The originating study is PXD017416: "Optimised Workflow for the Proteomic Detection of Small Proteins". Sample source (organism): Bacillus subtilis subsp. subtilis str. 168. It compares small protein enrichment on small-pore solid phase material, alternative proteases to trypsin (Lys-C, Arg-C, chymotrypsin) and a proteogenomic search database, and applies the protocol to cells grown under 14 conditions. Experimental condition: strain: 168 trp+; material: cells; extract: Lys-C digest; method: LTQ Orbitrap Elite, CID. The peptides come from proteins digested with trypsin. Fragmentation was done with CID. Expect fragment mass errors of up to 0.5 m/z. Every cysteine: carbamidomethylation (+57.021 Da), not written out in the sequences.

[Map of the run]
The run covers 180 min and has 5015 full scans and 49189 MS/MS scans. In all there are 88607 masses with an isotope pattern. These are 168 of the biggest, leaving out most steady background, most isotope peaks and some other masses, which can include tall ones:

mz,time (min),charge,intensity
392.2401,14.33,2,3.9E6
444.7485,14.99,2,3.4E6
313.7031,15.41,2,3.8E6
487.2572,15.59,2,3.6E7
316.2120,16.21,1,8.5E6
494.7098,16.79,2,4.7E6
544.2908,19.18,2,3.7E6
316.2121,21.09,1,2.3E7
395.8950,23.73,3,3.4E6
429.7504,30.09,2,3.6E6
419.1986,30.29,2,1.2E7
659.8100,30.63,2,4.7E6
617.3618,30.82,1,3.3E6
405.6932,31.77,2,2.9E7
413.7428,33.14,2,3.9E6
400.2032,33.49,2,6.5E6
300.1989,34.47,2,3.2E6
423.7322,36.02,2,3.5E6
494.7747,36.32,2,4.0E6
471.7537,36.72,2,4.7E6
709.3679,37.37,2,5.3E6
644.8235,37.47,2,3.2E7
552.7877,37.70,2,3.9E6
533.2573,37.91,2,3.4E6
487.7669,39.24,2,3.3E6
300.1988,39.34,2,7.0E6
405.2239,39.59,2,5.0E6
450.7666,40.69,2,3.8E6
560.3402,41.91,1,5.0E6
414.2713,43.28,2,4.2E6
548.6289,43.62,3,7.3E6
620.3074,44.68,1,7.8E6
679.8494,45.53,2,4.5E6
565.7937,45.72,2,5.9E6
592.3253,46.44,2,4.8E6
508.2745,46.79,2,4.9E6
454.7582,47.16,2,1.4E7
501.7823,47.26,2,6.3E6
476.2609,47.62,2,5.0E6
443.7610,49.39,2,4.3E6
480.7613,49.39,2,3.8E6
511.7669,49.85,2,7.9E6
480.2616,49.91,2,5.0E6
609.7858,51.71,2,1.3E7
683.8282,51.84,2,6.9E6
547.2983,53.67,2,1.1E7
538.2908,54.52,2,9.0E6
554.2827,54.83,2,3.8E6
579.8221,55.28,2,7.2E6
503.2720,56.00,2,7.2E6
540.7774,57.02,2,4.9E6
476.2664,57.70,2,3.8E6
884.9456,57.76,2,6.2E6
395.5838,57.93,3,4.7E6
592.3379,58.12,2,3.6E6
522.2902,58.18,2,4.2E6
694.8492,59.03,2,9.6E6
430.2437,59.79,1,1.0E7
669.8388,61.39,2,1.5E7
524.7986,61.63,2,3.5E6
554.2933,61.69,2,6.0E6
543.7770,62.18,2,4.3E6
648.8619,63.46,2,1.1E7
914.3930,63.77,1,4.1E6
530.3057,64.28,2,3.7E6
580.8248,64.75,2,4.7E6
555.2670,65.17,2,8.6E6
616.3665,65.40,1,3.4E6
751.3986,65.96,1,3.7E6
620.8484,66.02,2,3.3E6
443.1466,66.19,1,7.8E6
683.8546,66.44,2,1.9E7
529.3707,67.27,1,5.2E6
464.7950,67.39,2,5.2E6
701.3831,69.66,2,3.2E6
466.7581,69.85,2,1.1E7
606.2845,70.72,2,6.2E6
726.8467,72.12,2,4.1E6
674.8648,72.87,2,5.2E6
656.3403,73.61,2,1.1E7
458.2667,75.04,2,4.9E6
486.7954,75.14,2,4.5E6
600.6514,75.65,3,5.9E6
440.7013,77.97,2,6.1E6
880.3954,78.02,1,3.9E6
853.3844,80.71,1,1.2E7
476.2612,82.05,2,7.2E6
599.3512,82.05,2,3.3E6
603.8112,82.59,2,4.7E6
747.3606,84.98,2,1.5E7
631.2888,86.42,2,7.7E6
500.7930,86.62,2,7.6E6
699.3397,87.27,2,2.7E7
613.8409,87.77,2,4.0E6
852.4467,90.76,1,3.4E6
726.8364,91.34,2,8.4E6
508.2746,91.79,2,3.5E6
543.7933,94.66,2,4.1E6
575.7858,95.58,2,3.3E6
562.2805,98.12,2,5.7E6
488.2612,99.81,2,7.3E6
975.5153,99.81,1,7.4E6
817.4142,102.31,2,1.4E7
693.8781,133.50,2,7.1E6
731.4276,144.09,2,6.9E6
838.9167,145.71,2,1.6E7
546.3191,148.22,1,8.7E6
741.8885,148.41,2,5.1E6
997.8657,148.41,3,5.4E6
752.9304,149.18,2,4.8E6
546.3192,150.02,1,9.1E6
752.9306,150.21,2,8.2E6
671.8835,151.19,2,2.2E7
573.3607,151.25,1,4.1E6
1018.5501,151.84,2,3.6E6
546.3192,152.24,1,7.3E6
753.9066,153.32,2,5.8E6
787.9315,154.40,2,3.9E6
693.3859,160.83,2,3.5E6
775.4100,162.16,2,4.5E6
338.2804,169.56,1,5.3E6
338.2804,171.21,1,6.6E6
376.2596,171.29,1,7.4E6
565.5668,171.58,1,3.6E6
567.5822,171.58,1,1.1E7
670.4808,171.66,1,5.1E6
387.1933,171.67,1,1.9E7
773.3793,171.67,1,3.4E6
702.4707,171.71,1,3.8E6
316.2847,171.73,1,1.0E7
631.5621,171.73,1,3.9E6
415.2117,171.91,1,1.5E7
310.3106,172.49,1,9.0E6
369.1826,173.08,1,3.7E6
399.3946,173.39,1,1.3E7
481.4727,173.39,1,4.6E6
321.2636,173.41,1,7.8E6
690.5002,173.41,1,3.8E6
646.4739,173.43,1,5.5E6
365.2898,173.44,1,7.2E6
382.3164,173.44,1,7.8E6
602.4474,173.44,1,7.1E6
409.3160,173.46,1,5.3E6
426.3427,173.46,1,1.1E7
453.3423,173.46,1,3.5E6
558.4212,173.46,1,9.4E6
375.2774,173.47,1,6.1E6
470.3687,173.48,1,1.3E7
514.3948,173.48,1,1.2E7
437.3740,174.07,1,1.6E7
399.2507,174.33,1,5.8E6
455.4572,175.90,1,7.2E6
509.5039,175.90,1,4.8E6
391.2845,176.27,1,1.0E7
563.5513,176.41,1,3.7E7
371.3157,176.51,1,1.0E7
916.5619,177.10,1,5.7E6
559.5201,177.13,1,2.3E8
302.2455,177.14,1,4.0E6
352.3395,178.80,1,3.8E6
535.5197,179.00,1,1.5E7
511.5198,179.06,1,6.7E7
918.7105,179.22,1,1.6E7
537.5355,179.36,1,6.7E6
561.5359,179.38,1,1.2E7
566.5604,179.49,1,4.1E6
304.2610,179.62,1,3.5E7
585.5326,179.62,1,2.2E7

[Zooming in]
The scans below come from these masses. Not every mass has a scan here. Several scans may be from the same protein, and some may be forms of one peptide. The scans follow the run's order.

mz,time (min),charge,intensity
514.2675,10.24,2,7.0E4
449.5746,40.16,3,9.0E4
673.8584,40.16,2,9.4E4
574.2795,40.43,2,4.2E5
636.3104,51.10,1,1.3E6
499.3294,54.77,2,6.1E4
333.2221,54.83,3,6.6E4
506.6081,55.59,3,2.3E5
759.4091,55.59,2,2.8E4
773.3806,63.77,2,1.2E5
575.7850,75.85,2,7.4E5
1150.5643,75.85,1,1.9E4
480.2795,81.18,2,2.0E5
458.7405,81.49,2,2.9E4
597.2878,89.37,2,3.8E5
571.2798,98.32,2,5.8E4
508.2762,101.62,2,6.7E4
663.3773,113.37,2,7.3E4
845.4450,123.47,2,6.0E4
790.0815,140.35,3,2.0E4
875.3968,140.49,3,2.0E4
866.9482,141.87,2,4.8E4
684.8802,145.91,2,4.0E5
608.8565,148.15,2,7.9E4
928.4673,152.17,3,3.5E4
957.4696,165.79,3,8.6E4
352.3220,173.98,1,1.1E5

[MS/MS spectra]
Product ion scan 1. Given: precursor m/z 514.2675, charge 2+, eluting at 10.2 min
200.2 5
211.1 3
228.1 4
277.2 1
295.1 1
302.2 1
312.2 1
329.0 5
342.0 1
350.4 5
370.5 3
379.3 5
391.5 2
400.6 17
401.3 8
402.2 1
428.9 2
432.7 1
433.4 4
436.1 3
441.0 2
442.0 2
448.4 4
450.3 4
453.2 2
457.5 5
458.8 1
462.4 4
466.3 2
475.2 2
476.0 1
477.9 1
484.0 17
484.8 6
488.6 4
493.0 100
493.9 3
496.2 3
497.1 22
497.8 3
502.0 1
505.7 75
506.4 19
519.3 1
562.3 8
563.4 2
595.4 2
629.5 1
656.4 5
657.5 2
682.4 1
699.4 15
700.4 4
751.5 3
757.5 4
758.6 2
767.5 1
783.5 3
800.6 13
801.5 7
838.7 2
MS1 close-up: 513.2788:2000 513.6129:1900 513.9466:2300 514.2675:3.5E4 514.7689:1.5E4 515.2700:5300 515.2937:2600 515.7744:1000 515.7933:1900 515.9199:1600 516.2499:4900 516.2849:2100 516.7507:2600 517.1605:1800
Putative IDs: unidentified

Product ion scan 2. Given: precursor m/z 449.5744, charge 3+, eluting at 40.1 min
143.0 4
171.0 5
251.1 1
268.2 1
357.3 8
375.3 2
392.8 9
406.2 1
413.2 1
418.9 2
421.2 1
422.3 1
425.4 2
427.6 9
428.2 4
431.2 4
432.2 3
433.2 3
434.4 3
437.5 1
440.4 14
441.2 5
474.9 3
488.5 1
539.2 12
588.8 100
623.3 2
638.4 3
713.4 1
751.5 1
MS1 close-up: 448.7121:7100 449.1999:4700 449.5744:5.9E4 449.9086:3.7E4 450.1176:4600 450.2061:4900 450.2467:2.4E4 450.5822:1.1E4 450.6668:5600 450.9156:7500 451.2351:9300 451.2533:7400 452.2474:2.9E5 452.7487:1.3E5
Putative IDs: {"AVVEVTCVADRK": "confident, 98%"}
Protein: Alpha-galactosidase (melA, O34645)
Fragment ions: {"474.9": "y8(2+)", "539.2": "y9(2+) +E", "588.8": "y10(2+) +V", "392.8": "y10(3+)", "638.4": "y11(2+) +V", "171.0": "b2 +AV", "143.0": "a2"}

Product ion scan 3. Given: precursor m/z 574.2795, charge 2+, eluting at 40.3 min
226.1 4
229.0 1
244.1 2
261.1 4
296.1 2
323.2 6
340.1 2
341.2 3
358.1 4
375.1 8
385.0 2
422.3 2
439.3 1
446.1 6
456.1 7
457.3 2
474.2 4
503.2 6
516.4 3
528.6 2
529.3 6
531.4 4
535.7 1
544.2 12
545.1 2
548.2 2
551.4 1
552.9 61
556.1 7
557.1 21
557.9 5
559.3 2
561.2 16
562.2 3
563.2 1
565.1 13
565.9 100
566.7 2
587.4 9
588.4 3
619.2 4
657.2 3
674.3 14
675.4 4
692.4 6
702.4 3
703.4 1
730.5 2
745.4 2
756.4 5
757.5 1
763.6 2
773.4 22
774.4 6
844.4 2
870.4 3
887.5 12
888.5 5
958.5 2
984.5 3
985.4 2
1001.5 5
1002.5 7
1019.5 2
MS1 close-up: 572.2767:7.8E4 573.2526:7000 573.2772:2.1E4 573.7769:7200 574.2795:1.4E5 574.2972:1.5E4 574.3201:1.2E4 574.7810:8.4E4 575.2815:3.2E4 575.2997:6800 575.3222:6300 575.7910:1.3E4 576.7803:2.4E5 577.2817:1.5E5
Putative IDs: {"[+43.0058]-MRDDIVNNK": "probable, 85%"}
Protein: Alpha-galactosidase (melA, O34645)
Fragment ions: {"261.1": "y2 +NK", "375.1": "y3 +N", "474.2": "y4 +V", "587.4": "y5 +I", "702.4": "y6 +D", "446.1": "b3 +[+43.0058]-MRD", "561.2": "b4 +D", "674.3": "b5 +I", "773.4": "b6 +V", "887.5": "b7 +N", "1001.5": "b8 +N", "244.1": "y2-NH3", "358.1": "y3-NH3", "544.2": "b4-NH3", "657.2": "b5-NH3", "756.4": "b6-NH3", "870.4": "b7-NH3", "984.5": "b8-NH3", "565.1": "precursor-H2O(2+)", "545.1": "b4-NH3 M+1", "562.2": "b4 M+1", "588.4": "y5 M+1", "675.4": "b5 M+1", "703.4": "y6 M+1", "757.5": "b6-NH3 M+1", "774.4": "b6 M+1", "888.5": "b7 M+1"}

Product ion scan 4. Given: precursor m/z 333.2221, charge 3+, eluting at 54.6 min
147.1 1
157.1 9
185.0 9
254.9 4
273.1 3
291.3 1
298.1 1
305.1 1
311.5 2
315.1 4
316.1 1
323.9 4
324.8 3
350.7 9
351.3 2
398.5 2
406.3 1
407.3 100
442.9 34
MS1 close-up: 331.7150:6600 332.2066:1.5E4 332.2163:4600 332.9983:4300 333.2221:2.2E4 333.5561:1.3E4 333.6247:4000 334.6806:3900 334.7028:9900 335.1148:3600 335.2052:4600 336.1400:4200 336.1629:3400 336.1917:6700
Putative IDs: {"LAIGLLRNK": "confident, 99%"}
Protein: Ribonuclease J1 (rnjA, Q45493)
Fragment ions: {"350.7": "y6(2+)", "407.3": "y7(2+) +I", "442.9": "y8(2+) +A", "185.0": "b2 +LA", "157.1": "a2"}

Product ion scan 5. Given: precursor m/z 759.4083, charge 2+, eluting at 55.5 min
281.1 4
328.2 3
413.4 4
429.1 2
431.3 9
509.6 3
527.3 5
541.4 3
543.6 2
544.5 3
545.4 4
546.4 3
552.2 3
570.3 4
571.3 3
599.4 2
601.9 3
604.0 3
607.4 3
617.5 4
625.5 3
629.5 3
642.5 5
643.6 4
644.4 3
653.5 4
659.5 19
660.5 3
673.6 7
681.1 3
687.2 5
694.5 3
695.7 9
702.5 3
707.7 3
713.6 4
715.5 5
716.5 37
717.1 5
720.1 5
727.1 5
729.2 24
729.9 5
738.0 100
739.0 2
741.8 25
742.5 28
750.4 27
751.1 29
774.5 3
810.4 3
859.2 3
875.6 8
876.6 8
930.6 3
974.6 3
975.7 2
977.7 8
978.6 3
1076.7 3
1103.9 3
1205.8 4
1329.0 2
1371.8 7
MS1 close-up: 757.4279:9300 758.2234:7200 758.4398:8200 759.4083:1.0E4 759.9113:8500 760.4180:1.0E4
Putative IDs: {"[+43.0058]-AVVEVTCVADRKK": "probable, 85%"}
Protein: Alpha-galactosidase (melA, O34645)
Fragment ions: {"431.3": "y3 +RKK", "546.4": "y4 +D", "617.5": "y5 +A", "716.5": "y6 +V", "876.6": "y7 +C", "977.7": "y8 +T", "1076.7": "y9 +V", "1205.8": "y10 +E", "702.5": "y12(2+) +VV", "541.4": "b5", "642.5": "b6 +T", "1371.8": "b12", "413.4": "y3-H2O", "599.4": "y5-H2O", "750.4": "precursor-H2O(2+)", "978.6": "y8 M+1"}

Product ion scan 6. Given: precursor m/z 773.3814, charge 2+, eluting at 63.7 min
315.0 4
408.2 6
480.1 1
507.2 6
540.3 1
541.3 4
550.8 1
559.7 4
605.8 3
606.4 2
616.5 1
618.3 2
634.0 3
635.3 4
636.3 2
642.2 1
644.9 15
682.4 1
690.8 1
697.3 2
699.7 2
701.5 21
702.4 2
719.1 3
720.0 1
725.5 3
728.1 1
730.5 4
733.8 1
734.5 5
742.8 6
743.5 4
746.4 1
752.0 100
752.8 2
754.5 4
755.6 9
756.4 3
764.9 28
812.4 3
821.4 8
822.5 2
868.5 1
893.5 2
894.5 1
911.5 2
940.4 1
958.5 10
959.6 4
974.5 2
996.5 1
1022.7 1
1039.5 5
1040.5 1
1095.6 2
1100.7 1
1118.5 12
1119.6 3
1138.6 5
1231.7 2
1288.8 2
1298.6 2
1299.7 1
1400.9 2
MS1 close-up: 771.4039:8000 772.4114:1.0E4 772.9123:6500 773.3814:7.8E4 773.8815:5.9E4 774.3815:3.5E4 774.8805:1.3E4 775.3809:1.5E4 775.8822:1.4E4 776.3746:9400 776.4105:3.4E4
Putative IDs: {"[+43.0058]-TIGLCHSVQVCTK": "probable, 90%"}
Protein: Alpha-galactosidase (melA, O34645)
Fragment ions: {"408.2": "y3 +CTK", "507.2": "y4 +V", "635.3": "y5 +Q", "734.5": "y6 +V", "821.4": "y7 +S", "958.5": "y8 +H", "1118.5": "y9 +C", "559.7": "y9(2+)", "1288.8": "y11 +GL", "644.9": "y11(2+)", "701.5": "y12(2+) +I", "812.4": "b7", "911.5": "b8 +V", "1039.5": "b9 +Q", "1138.6": "b10 +V", "1298.6": "b11 +C", "618.3": "y5-NH3", "893.5": "b8-H2O", "697.3": "a6", "636.3": "y5 M+1", "822.5": "y7 M+1", "894.5": "b8-H2O M+1", "959.6": "y8 M+1", "1040.5": "b9 M+1", "1119.6": "y9 M+1", "1299.7": "b11 M+1"}

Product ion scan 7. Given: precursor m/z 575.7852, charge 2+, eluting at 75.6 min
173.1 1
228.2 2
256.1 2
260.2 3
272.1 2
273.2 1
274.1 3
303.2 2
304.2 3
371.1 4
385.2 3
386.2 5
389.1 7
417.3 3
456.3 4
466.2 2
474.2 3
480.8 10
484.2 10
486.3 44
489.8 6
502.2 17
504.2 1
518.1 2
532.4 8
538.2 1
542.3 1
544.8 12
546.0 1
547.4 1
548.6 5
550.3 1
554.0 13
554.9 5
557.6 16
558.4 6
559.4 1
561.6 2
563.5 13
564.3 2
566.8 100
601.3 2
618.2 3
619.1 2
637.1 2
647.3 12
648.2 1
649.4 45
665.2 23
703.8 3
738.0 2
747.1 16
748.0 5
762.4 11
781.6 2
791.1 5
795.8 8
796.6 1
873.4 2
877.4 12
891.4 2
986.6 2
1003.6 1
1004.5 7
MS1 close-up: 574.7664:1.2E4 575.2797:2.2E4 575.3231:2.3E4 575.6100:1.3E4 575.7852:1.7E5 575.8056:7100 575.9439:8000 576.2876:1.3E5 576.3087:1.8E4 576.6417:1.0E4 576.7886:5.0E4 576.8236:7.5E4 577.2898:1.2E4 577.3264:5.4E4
Putative IDs: {"DGTDLYPEIK": "confident, 99%"}
Protein: Alpha-galactosidase (melA, O34645)
Fragment ions: {"260.2": "y2 +IK", "486.3": "y4 +PE", "649.4": "y5 +Y", "762.4": "y6 +L", "877.4": "y7 +D", "489.8": "y8(2+) +T", "274.1": "b3 +DGT", "389.1": "b4 +D", "502.2": "b5 +L", "665.2": "b6 +Y", "891.4": "b8 +PE", "1004.5": "b9 +I", "480.8": "y8-H2O(2+)", "371.1": "b4-H2O", "484.2": "b5-H2O", "647.3": "b6-H2O", "986.6": "b9-H2O", "474.2": "a5", "566.8": "precursor-H2O(2+)", "648.2": "b6-H2O M+1"}

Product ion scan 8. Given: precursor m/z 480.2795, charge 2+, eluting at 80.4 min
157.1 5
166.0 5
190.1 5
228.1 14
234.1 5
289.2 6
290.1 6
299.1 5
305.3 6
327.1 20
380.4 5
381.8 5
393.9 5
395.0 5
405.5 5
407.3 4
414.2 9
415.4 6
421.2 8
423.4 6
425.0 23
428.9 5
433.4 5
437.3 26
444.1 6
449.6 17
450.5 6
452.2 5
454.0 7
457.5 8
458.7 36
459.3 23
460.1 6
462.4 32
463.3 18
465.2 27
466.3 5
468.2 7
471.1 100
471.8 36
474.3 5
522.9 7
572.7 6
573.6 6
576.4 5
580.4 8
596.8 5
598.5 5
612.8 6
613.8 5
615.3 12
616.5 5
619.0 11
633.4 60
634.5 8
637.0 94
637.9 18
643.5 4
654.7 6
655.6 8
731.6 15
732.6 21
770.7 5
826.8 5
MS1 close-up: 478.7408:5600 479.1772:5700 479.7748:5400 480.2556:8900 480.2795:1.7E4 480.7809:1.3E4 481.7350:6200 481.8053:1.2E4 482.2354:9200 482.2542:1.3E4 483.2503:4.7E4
Putative IDs: {"[+43.0058]-LAVGTIGASK": "likely, 80%"}
Protein: Probable acyl-CoA dehydrogenase (fadE, O32176), if the peptide is right
Fragment ions: {"234.1": "y2 +SK", "305.3": "y3 +A", "576.4": "y6 +TIG", "633.4": "y7 +G", "732.6": "y8 +V", "157.1": "b1 +[+43.0058]-L", "228.1": "b2 +A", "327.1": "b3 +V", "598.5": "b6 +GTI", "655.6": "b7 +G", "615.3": "y7-H2O", "580.4": "b6-H2O", "471.1": "precursor-H2O(2+)", "634.5": "y7 M+1"}

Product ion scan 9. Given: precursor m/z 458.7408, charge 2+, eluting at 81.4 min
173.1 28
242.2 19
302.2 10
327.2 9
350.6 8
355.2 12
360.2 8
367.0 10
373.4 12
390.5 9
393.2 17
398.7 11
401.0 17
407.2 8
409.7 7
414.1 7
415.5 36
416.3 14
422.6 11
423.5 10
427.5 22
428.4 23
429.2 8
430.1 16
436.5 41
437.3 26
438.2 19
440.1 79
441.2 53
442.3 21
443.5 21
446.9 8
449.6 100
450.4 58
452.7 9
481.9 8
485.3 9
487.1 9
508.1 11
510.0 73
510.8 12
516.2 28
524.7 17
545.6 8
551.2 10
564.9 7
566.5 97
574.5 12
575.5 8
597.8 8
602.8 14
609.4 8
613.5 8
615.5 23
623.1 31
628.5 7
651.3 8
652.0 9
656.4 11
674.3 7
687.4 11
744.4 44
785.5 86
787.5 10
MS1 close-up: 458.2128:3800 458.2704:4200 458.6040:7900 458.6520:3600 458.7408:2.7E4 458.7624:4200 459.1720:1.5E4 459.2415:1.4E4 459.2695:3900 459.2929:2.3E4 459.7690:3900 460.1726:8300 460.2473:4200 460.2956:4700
Putative IDs: {"TAEAEPK[+43.0058]K": "probable, 85%"}
Protein: Uncharacterized ABC transporter ATP-binding protein YfmR (yfmR, O06476)
Fragment ions: {"415.5": "y3 +PK[+43.0058]K", "615.5": "y5 +AE", "744.4": "y6 +E", "173.1": "b2 +TA", "302.2": "b3 +E", "355.2": "b4-H2O", "449.6": "precursor-H2O(2+)"}

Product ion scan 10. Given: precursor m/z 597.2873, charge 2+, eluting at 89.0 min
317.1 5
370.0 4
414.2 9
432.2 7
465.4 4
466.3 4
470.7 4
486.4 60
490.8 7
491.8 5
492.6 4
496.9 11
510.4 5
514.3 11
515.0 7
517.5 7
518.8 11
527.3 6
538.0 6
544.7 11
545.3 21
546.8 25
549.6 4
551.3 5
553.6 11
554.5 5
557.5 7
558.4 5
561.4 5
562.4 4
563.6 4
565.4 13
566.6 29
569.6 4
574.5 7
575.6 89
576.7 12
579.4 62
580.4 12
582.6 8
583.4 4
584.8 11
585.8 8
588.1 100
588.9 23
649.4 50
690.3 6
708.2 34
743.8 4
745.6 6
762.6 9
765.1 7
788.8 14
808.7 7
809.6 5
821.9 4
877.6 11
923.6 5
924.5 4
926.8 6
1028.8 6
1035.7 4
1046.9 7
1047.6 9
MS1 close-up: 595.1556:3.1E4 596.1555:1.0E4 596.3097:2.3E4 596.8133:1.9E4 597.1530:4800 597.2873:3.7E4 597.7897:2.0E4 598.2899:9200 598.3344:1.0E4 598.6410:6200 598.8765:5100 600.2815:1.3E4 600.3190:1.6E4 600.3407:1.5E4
Relative to scan 7, this peptide measures about 43.00 Da heavier. Recurring here: that scan's y4, y5, y6 and y7. Shifted by that mass: scan 7's b3 to 317.1, b4 to 432.2, b5 to 545.3, b6 to 708.2, b9 to 1047.6.
Putative IDs: {"[+43.0058]-DGTDLYPEIK": "likely, 75%"}
Protein: Alpha-galactosidase (melA, O34645), if the peptide is right
Fragment ions: {"486.4": "y4", "649.4": "y5 +Y", "762.6": "y6 +L", "877.6": "y7 +D", "1035.7": "y9 +GT", "317.1": "b3 +[+43.0058]-DGT", "432.2": "b4 +D", "545.3": "b5 +L", "708.2": "b6 +Y", "1047.6": "b9 +PEI", "414.2": "b4-H2O", "527.3": "b5-H2O", "690.3": "b6-H2O", "588.1": "precursor-H2O(2+)"}

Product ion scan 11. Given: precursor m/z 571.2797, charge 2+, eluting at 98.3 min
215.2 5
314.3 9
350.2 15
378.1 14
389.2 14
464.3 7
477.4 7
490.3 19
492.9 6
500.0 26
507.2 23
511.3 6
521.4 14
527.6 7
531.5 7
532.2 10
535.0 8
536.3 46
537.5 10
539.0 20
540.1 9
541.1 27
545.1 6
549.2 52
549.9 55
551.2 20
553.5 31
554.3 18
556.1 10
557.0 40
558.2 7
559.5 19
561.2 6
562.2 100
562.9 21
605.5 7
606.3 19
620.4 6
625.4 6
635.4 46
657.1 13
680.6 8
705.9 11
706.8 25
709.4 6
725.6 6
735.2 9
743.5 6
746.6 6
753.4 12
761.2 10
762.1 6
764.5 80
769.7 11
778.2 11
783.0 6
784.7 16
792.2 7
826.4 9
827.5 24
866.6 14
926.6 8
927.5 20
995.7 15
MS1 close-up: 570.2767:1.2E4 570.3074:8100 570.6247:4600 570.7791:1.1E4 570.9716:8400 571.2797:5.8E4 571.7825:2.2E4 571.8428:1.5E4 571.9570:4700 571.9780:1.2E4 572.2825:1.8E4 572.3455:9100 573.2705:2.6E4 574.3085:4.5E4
Putative IDs: {"[+43.0058]-GNYEVFLEK": "probable, 85%"}
Protein: Uncharacterized ABC transporter ATP-binding protein YfmR (yfmR, O06476)
Fragment ions: {"389.2": "y3 +LEK", "536.3": "y4 +F", "635.4": "y5 +V", "764.5": "y6 +E", "927.5": "y7 +Y", "464.3": "y7(2+)", "521.4": "y8(2+) +N", "215.2": "b2 +[+43.0058]-GN", "378.1": "b3 +Y", "507.2": "b4 +E", "606.3": "b5 +V", "753.4": "b6 +F", "866.6": "b7 +L", "746.6": "y6-H2O", "490.3": "b4-NH3", "350.2": "a3", "562.2": "precursor-H2O(2+)", "537.5": "y4 M+1"}

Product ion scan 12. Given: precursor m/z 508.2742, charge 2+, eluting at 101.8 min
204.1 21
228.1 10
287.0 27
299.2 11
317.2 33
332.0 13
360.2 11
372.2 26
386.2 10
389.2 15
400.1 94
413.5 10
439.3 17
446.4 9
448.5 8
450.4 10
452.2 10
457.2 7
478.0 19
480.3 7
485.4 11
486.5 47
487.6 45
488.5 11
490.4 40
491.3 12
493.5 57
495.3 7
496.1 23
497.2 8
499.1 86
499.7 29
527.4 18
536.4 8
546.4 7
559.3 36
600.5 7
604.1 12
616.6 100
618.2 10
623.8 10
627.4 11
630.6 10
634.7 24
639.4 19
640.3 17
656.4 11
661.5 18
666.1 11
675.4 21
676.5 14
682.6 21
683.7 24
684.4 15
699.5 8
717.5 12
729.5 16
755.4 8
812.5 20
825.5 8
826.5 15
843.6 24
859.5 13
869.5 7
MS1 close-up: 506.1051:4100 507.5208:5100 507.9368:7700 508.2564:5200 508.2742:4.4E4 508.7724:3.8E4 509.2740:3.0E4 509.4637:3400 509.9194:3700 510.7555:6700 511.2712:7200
Putative IDs: {"[+43.0058]-ENLLGEIGK": "probable, 90%"}
Protein: Probable acyl-CoA dehydrogenase (fadE, O32176)
Fragment ions: {"204.1": "y2 +GK", "317.2": "y3 +I", "446.4": "y4 +E", "616.6": "y6 +LG", "729.5": "y7 +L", "843.6": "y8 +N", "287.0": "b2 +[+43.0058]-EN", "400.1": "b3 +L", "699.5": "b6 +LGE", "812.5": "b7 +I", "869.5": "b8 +G", "299.2": "y3-H2O", "825.5": "y8-H2O", "495.3": "b4-H2O", "496.1": "b4-NH3", "372.2": "a3", "499.1": "precursor-H2O(2+)", "497.2": "b4-NH3 M+1"}

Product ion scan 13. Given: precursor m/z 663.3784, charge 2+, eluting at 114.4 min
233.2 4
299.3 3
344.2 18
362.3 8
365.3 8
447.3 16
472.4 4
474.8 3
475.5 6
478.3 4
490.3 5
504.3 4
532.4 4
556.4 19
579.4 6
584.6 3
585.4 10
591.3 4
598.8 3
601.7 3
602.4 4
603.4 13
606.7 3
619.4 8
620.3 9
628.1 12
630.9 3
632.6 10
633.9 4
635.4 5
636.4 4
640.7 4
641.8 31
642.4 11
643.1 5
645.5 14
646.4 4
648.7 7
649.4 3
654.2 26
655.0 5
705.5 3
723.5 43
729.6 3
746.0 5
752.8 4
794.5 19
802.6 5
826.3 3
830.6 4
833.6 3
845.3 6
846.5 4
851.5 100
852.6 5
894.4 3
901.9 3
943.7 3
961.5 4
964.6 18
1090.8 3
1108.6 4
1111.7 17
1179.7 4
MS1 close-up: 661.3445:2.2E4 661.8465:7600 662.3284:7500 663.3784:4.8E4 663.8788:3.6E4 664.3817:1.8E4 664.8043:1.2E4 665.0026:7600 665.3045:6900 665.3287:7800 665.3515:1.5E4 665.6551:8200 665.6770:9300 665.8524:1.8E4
Putative IDs: {"ITFIGAGSTIFAK": "confident, 99%"}
Protein: Alpha-galactosidase (melA, O34645)
Fragment ions: {"365.3": "y3 +FAK", "478.3": "y4 +I", "579.4": "y5 +T", "723.5": "y7 +GS", "794.5": "y8 +A", "851.5": "y9 +G", "964.6": "y10 +I", "1111.7": "y11 +F", "556.4": "y11(2+)", "362.3": "b3 +ITF", "475.5": "b4 +I", "532.4": "b5 +G", "603.4": "b6 +A", "1108.6": "b11", "1179.7": "b12 +A", "649.4": "y6-NH3", "705.5": "y7-H2O", "833.6": "y9-H2O", "344.2": "b3-H2O", "585.4": "b6-H2O", "642.4": "b7-H2O", "943.7": "b10-H2O", "447.3": "a4", "654.2": "precursor-H2O(2+)", "852.6": "y9 M+1"}

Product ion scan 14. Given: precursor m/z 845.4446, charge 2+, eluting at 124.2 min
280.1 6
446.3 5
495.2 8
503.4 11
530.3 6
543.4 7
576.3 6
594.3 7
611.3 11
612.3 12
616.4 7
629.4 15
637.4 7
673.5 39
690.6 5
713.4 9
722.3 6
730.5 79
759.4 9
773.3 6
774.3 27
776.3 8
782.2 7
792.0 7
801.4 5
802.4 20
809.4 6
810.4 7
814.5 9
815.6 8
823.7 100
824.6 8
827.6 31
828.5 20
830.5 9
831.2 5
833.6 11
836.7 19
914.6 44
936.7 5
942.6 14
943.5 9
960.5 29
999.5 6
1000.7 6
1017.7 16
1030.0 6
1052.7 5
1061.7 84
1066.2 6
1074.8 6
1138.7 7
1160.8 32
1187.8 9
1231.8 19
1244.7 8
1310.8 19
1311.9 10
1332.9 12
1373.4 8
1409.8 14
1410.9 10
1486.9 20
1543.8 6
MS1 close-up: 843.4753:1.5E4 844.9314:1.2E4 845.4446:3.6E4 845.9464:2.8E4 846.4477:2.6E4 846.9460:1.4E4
Putative IDs: {"NDQTAVFALGGLGEIGK": "confident, 99%"}
Protein: Ribonuclease J1 (rnjA, Q45493)
Fragment ions: {"446.3": "y4", "503.4": "y5 +G", "616.4": "y6 +L", "673.5": "y7 +G", "730.5": "y8 +G", "914.6": "y10 +AL", "1061.7": "y11 +F", "1160.8": "y12 +V", "1231.8": "y13 +A", "1332.9": "y14 +T", "530.3": "b5", "629.4": "b6 +V", "776.3": "b7 +F", "960.5": "b9 +AL", "1017.7": "b10 +G", "1074.8": "b11 +G", "1187.8": "b12 +L", "1244.7": "b13 +G", "1486.9": "b15 +EI", "1543.8": "b16 +G", "713.4": "y8-NH3", "611.3": "b6-H2O", "612.3": "b6-NH3", "759.4": "b7-NH3", "830.5": "b8-NH3", "942.6": "b9-H2O", "999.5": "b10-H2O", "1000.7": "b10-NH3", "836.7": "precursor-H2O(2+)", "943.5": "b9-H2O M+1"}

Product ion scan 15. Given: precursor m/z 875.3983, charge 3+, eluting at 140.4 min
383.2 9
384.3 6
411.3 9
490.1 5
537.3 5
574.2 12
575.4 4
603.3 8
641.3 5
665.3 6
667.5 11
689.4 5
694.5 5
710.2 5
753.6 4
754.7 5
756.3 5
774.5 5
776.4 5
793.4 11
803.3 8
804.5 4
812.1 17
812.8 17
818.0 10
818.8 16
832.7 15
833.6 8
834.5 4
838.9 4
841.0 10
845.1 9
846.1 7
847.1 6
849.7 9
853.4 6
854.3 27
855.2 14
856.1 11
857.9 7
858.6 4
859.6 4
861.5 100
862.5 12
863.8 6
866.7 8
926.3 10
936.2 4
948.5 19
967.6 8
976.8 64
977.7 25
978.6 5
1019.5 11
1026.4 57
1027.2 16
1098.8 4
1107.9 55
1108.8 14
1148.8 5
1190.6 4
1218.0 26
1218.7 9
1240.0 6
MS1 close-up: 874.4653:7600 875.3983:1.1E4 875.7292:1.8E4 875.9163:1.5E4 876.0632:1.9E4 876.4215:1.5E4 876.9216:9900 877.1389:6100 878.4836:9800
Putative IDs: {"[+43.0058]-FGYYVTESSEHNAEYHPYFIK": "probable, 85%"}
Protein: Alpha-galactosidase (melA, O34645)
Fragment ions: {"667.5": "y5", "967.6": "y7 +YH", "641.3": "y10(2+) +NAE", "818.0": "y13(2+) +SEH", "861.5": "y14(2+) +S", "926.3": "y15(2+) +E", "976.8": "y16(2+) +T", "1026.4": "y17(2+) +V", "1107.9": "y18(2+) +Y", "793.4": "y19(3+) +Y", "1218.0": "y20(2+) +G", "812.1": "y20(3+)", "411.3": "b3 +[+43.0058]-FGY", "574.2": "b4 +Y", "383.2": "a3", "575.4": "b4 M+1"}

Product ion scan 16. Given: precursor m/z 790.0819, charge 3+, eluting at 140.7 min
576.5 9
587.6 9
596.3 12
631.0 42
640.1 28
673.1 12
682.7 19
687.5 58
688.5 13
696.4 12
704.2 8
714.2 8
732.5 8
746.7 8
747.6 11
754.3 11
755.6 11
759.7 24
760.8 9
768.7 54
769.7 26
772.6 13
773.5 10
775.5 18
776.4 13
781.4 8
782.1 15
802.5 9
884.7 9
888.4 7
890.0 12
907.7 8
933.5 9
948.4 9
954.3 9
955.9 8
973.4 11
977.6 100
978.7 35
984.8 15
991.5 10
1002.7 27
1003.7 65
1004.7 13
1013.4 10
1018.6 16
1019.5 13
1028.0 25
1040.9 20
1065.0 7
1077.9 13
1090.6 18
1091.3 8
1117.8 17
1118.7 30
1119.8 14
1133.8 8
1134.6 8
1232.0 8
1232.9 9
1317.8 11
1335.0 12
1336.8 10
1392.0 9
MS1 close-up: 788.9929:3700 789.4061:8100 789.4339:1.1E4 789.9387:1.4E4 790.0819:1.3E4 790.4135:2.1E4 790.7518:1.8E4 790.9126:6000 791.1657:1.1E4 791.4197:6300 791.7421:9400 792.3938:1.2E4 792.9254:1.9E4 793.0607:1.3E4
Putative IDs: no confident match

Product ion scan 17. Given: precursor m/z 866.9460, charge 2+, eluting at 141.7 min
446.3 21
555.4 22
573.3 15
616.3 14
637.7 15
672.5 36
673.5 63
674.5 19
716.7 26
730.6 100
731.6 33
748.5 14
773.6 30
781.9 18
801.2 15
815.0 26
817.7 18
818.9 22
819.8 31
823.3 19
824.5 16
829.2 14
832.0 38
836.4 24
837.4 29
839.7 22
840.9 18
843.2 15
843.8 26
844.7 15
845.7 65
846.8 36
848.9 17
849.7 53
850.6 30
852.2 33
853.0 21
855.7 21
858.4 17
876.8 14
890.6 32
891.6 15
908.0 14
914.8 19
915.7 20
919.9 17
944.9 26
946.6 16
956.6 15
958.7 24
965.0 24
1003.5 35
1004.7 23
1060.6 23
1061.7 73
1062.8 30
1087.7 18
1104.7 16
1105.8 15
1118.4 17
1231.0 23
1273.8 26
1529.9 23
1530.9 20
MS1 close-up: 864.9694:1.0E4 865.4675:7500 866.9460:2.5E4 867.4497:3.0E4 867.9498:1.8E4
Compared with scan 14, this peptide measures about 43.00 Da heavier. Shared peaks include scan 14's y4, y7, y8, y10 and y11. Moved by the same mass: scan 14's b5 to 573.3, b6 to 672.5, b7 to 819.8, b9 to 1003.5, b10 to 1060.6.
Putative IDs: {"[+43.0058]-NDQTAVFALGGLGEIGK": "probable, 90%"}
Protein: Ribonuclease J1 (rnjA, Q45493)
Fragment ions: {"446.3": "y4", "673.5": "y7 +GLG", "730.6": "y8 +G", "843.8": "y9 +L", "914.8": "y10 +A", "1061.7": "y11 +F", "573.3": "b5", "672.5": "b6 +V", "819.8": "b7 +F", "890.6": "b8 +A", "1003.5": "b9 +L", "1060.6": "b10 +G", "1529.9": "b15", "555.4": "b5-H2O", "858.4": "precursor-H2O(2+)", "674.5": "y7 M+1", "731.6": "y8 M+1", "844.7": "y9 M+1", "891.6": "b8 M+1", "1004.7": "b9 M+1", "1062.8": "y11 M+1", "1530.9": "b15 M+1"}

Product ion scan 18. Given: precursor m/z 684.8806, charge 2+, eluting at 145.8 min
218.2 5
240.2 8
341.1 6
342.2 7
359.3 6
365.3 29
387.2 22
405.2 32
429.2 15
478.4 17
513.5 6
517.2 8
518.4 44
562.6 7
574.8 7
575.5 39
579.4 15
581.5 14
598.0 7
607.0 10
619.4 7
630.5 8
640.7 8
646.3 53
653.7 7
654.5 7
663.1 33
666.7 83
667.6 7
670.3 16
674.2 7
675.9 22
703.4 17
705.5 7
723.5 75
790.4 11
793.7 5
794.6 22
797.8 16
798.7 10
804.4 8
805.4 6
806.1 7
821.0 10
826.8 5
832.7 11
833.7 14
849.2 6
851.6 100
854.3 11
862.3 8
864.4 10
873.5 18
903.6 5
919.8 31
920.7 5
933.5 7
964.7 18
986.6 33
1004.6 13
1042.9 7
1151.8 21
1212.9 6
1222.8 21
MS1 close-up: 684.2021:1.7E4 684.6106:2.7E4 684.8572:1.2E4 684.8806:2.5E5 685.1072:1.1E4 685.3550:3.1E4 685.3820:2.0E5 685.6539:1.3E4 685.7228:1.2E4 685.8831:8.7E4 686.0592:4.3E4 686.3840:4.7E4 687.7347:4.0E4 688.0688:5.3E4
Relative to scan 13, the neutral mass is about 43.00 Da heavier. Recurring here: scan 13's y3, y4, y5, y7, y8, y9 and y10. Moved by the same mass: that scan's b3 to 405.2, b4 to 518.4, b5 to 575.5, b6 to 646.3, b11 to 1151.8.
Putative IDs: {"[+43.0058]-ITFIGAGSTIFAK": "probable, 90%"}
Protein: Alpha-galactosidase (melA, O34645)
Fragment ions: {"218.2": "y2 +AK", "365.3": "y3 +F", "478.4": "y4 +I", "579.4": "y5 +T", "666.7": "y6 +S", "723.5": "y7 +G", "794.6": "y8 +A", "851.6": "y9 +G", "964.7": "y10 +I", "1212.9": "y12 +TF", "607.0": "y12(2+)", "405.2": "b3 +[+43.0058]-ITF", "518.4": "b4 +I", "575.5": "b5 +G", "646.3": "b6 +A", "703.4": "b7 +G", "790.4": "b8 +S", "1004.6": "b10 +TI", "1151.8": "b11 +F", "1222.8": "b12 +A", "705.5": "y7-H2O", "598.0": "y12-H2O(2+)", "240.2": "b2-H2O", "387.2": "b3-H2O", "873.5": "b9-H2O", "986.6": "b10-H2O", "675.9": "precursor-H2O(2+)", "667.6": "y6 M+1"}

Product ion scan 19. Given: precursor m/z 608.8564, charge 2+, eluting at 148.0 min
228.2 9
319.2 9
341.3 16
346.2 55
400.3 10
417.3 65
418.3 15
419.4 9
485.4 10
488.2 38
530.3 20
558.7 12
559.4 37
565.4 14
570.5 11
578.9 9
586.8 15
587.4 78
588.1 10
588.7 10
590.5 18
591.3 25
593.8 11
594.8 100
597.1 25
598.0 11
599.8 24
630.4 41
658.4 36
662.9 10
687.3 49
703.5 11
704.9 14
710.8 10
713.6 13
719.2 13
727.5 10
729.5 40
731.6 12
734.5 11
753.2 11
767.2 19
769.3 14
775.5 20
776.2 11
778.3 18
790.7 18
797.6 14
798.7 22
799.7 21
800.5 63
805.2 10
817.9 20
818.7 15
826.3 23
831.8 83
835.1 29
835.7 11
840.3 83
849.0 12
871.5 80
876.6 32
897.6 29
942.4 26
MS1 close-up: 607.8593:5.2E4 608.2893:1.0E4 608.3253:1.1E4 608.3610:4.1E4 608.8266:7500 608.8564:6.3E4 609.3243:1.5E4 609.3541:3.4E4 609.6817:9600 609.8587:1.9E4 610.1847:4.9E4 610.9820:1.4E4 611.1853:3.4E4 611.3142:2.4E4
Putative IDs: {"[+43.0058]-IALFAAGLAAQK": "probable, 90%"}
Protein: Probable acyl-CoA dehydrogenase (fadE, O32176)
Fragment ions: {"346.2": "y3 +AQK", "417.3": "y4 +A", "530.3": "y5 +L", "587.4": "y6 +G", "658.4": "y7 +A", "729.5": "y8 +A", "876.6": "y9 +F", "228.2": "b2 +[+43.0058]-IA", "341.3": "b3 +L", "559.4": "b5 +FA", "630.4": "b6 +A", "800.5": "b8 +GL", "871.5": "b9 +A", "400.3": "y4-NH3", "418.3": "y4 M+1"}

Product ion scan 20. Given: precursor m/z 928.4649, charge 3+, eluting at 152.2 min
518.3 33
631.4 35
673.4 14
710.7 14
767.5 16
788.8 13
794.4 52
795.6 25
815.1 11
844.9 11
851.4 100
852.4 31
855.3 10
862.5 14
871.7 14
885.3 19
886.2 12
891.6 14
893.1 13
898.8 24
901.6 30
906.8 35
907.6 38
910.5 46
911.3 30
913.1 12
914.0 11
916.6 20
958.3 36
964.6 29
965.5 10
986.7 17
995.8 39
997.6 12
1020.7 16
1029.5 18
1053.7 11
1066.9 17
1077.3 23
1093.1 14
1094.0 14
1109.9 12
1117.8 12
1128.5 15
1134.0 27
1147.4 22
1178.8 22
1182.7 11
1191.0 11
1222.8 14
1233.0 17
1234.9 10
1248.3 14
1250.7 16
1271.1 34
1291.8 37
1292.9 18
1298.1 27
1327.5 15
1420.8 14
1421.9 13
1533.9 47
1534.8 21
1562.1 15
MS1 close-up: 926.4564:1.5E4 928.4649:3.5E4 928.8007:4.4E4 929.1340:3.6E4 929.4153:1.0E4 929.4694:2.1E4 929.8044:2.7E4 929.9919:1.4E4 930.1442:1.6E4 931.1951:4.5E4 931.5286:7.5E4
Putative IDs: {"[+43.0058]-VAVFGRSMESAIEIGQTLGYINCPK": "likely, 75%"}
Protein: Ribonuclease J1 (rnjA, Q45493), if the peptide is right
Fragment ions: {"518.3": "y4", "631.4": "y5 +I", "794.4": "y6 +Y", "851.4": "y7 +G", "964.6": "y8 +L", "1250.7": "y11 +GQT", "673.4": "b6", "891.6": "b8 +SM", "1020.7": "b9 +E", "1178.8": "b11 +SA", "1291.8": "b12 +I", "1420.8": "b13 +E", "1533.9": "b14 +I", "767.5": "b14(2+)", "910.5": "b17(2+) +GQT", "995.8": "b19(2+) +LG", "1077.3": "b20(2+) +Y", "1191.0": "b22(2+) +IN", "1271.1": "b23(2+) +C", "901.6": "b17-H2O(2+)", "958.3": "b18-H2O(2+)", "986.7": "b19-H2O(2+)", "1134.0": "b21(2+) or y20(2+)", "795.6": "y6 M+1", "852.4": "y7 M+1", "965.5": "y8 M+1", "1292.9": "b12 M+1", "1421.9": "b13 M+1", "1534.8": "b14 M+1"}

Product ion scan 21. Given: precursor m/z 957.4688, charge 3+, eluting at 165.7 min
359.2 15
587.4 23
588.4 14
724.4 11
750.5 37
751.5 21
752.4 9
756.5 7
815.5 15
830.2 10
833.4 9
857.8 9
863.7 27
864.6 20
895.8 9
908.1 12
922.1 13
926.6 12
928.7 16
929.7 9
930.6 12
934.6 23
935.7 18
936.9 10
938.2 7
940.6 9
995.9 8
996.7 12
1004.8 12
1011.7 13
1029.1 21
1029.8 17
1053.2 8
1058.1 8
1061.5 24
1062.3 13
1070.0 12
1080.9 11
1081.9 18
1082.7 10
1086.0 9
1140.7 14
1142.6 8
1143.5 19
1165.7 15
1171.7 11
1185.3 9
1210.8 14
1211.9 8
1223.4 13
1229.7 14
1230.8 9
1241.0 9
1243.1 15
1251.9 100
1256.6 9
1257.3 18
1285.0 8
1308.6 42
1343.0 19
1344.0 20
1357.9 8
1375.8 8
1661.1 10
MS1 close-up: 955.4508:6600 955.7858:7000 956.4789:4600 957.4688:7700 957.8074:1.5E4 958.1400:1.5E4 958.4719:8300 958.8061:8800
Putative IDs: {"[+43.0058]-NVLGDCLLTEALNGFEFALYDIDPK": "likely, 80%"}
Protein: Alpha-galactosidase (melA, O34645), if the peptide is right
Fragment ions: {"359.2": "y3 +DPK", "587.4": "y5 +DI", "750.5": "y6 +Y", "863.7": "y7 +L", "934.6": "y8 +A", "1081.9": "y9 +F", "1210.8": "y10 +E", "1357.9": "y11 +F", "815.5": "b7", "928.7": "b8 +L", "1029.8": "b9 +T", "1229.7": "b11 +EA", "1343.0": "b12 +L", "1661.1": "b15 +NGF", "895.8": "b16(2+) +E", "1004.8": "b18(2+) +FA", "1061.5": "b19(2+) +L", "1142.6": "b20(2+) +Y", "1256.6": "b22(2+) +DI", "1011.7": "b9-H2O", "1140.7": "b10-H2O", "995.9": "b18-H2O(2+)", "751.5": "y6 M+1", "929.7": "b8 M+1", "1082.7": "y9 M+1", "1211.9": "y10 M+1", "1230.8": "b11 M+1", "1344.0": "b12 M+1"}

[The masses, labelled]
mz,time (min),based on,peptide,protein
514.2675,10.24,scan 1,unassigned,-
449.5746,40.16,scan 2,AVVEVTCVADRK,melA
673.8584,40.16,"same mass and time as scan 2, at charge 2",AVVEVTCVADRK,melA
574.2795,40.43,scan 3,[+43.0058]-MRDDIVNNK,melA
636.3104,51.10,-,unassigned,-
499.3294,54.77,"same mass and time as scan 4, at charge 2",LAIGLLRNK,rnjA
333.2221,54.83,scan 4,LAIGLLRNK,rnjA
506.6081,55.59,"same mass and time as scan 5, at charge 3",[+43.0058]-AVVEVTCVADRKK,melA
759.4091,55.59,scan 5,[+43.0058]-AVVEVTCVADRKK,melA
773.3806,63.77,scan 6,[+43.0058]-TIGLCHSVQVCTK,melA
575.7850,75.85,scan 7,DGTDLYPEIK,melA
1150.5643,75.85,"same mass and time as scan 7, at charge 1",DGTDLYPEIK,melA
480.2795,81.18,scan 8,[+43.0058]-LAVGTIGASK (uncertain),"fadE, if the peptide is right"
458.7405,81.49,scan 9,TAEAEPK[+43.0058]K,yfmR
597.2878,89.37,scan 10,[+43.0058]-DGTDLYPEIK (uncertain),"melA, if the peptide is right"
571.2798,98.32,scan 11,[+43.0058]-GNYEVFLEK,yfmR
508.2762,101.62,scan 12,[+43.0058]-ENLLGEIGK,fadE
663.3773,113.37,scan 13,ITFIGAGSTIFAK,melA
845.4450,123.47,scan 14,NDQTAVFALGGLGEIGK,rnjA
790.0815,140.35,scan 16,unassigned,-
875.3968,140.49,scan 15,[+43.0058]-FGYYVTESSEHNAEYHPYFIK,melA
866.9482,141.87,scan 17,[+43.0058]-NDQTAVFALGGLGEIGK,rnjA
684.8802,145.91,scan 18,[+43.0058]-ITFIGAGSTIFAK,melA
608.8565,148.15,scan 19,[+43.0058]-IALFAAGLAAQK,fadE
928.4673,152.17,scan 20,[+43.0058]-VAVFGRSMESAIEIGQTLGYINCPK (uncertain),"rnjA, if the peptide is right"
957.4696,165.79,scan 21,[+43.0058]-NVLGDCLLTEALNGFEFALYDIDPK (uncertain),"melA, if the peptide is right"
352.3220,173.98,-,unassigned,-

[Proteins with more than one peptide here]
- Scans 2, 3, 5, 6, 7, 13, 15 and 18: 7 peptides of Alpha-galactosidase (melA, O34645). These scans cover residues 4-16, 165-177, 209-218, 241-261, 292-300 and 343-355 of its 432 residues. Scans 10 and 21 may belong here too.
- Scans 4, 14 and 17: 2 peptides of Ribonuclease J1 (rnjA, Q45493). These scans cover residues 6-22 and 99-107 of its 555 residues. Scan 20 may belong here too.
- Scans 9 and 11: 2 peptides of Uncharacterized ABC transporter ATP-binding protein YfmR (yfmR, O06476). These scans cover residues 238-246 and 545-552 of its 629 residues.
- Scans 12 and 19: 2 peptides of Probable acyl-CoA dehydrogenase (fadE, O32176). These scans cover residues 245-253 and 467-478 of its 594 residues. Scan 8 may belong here too.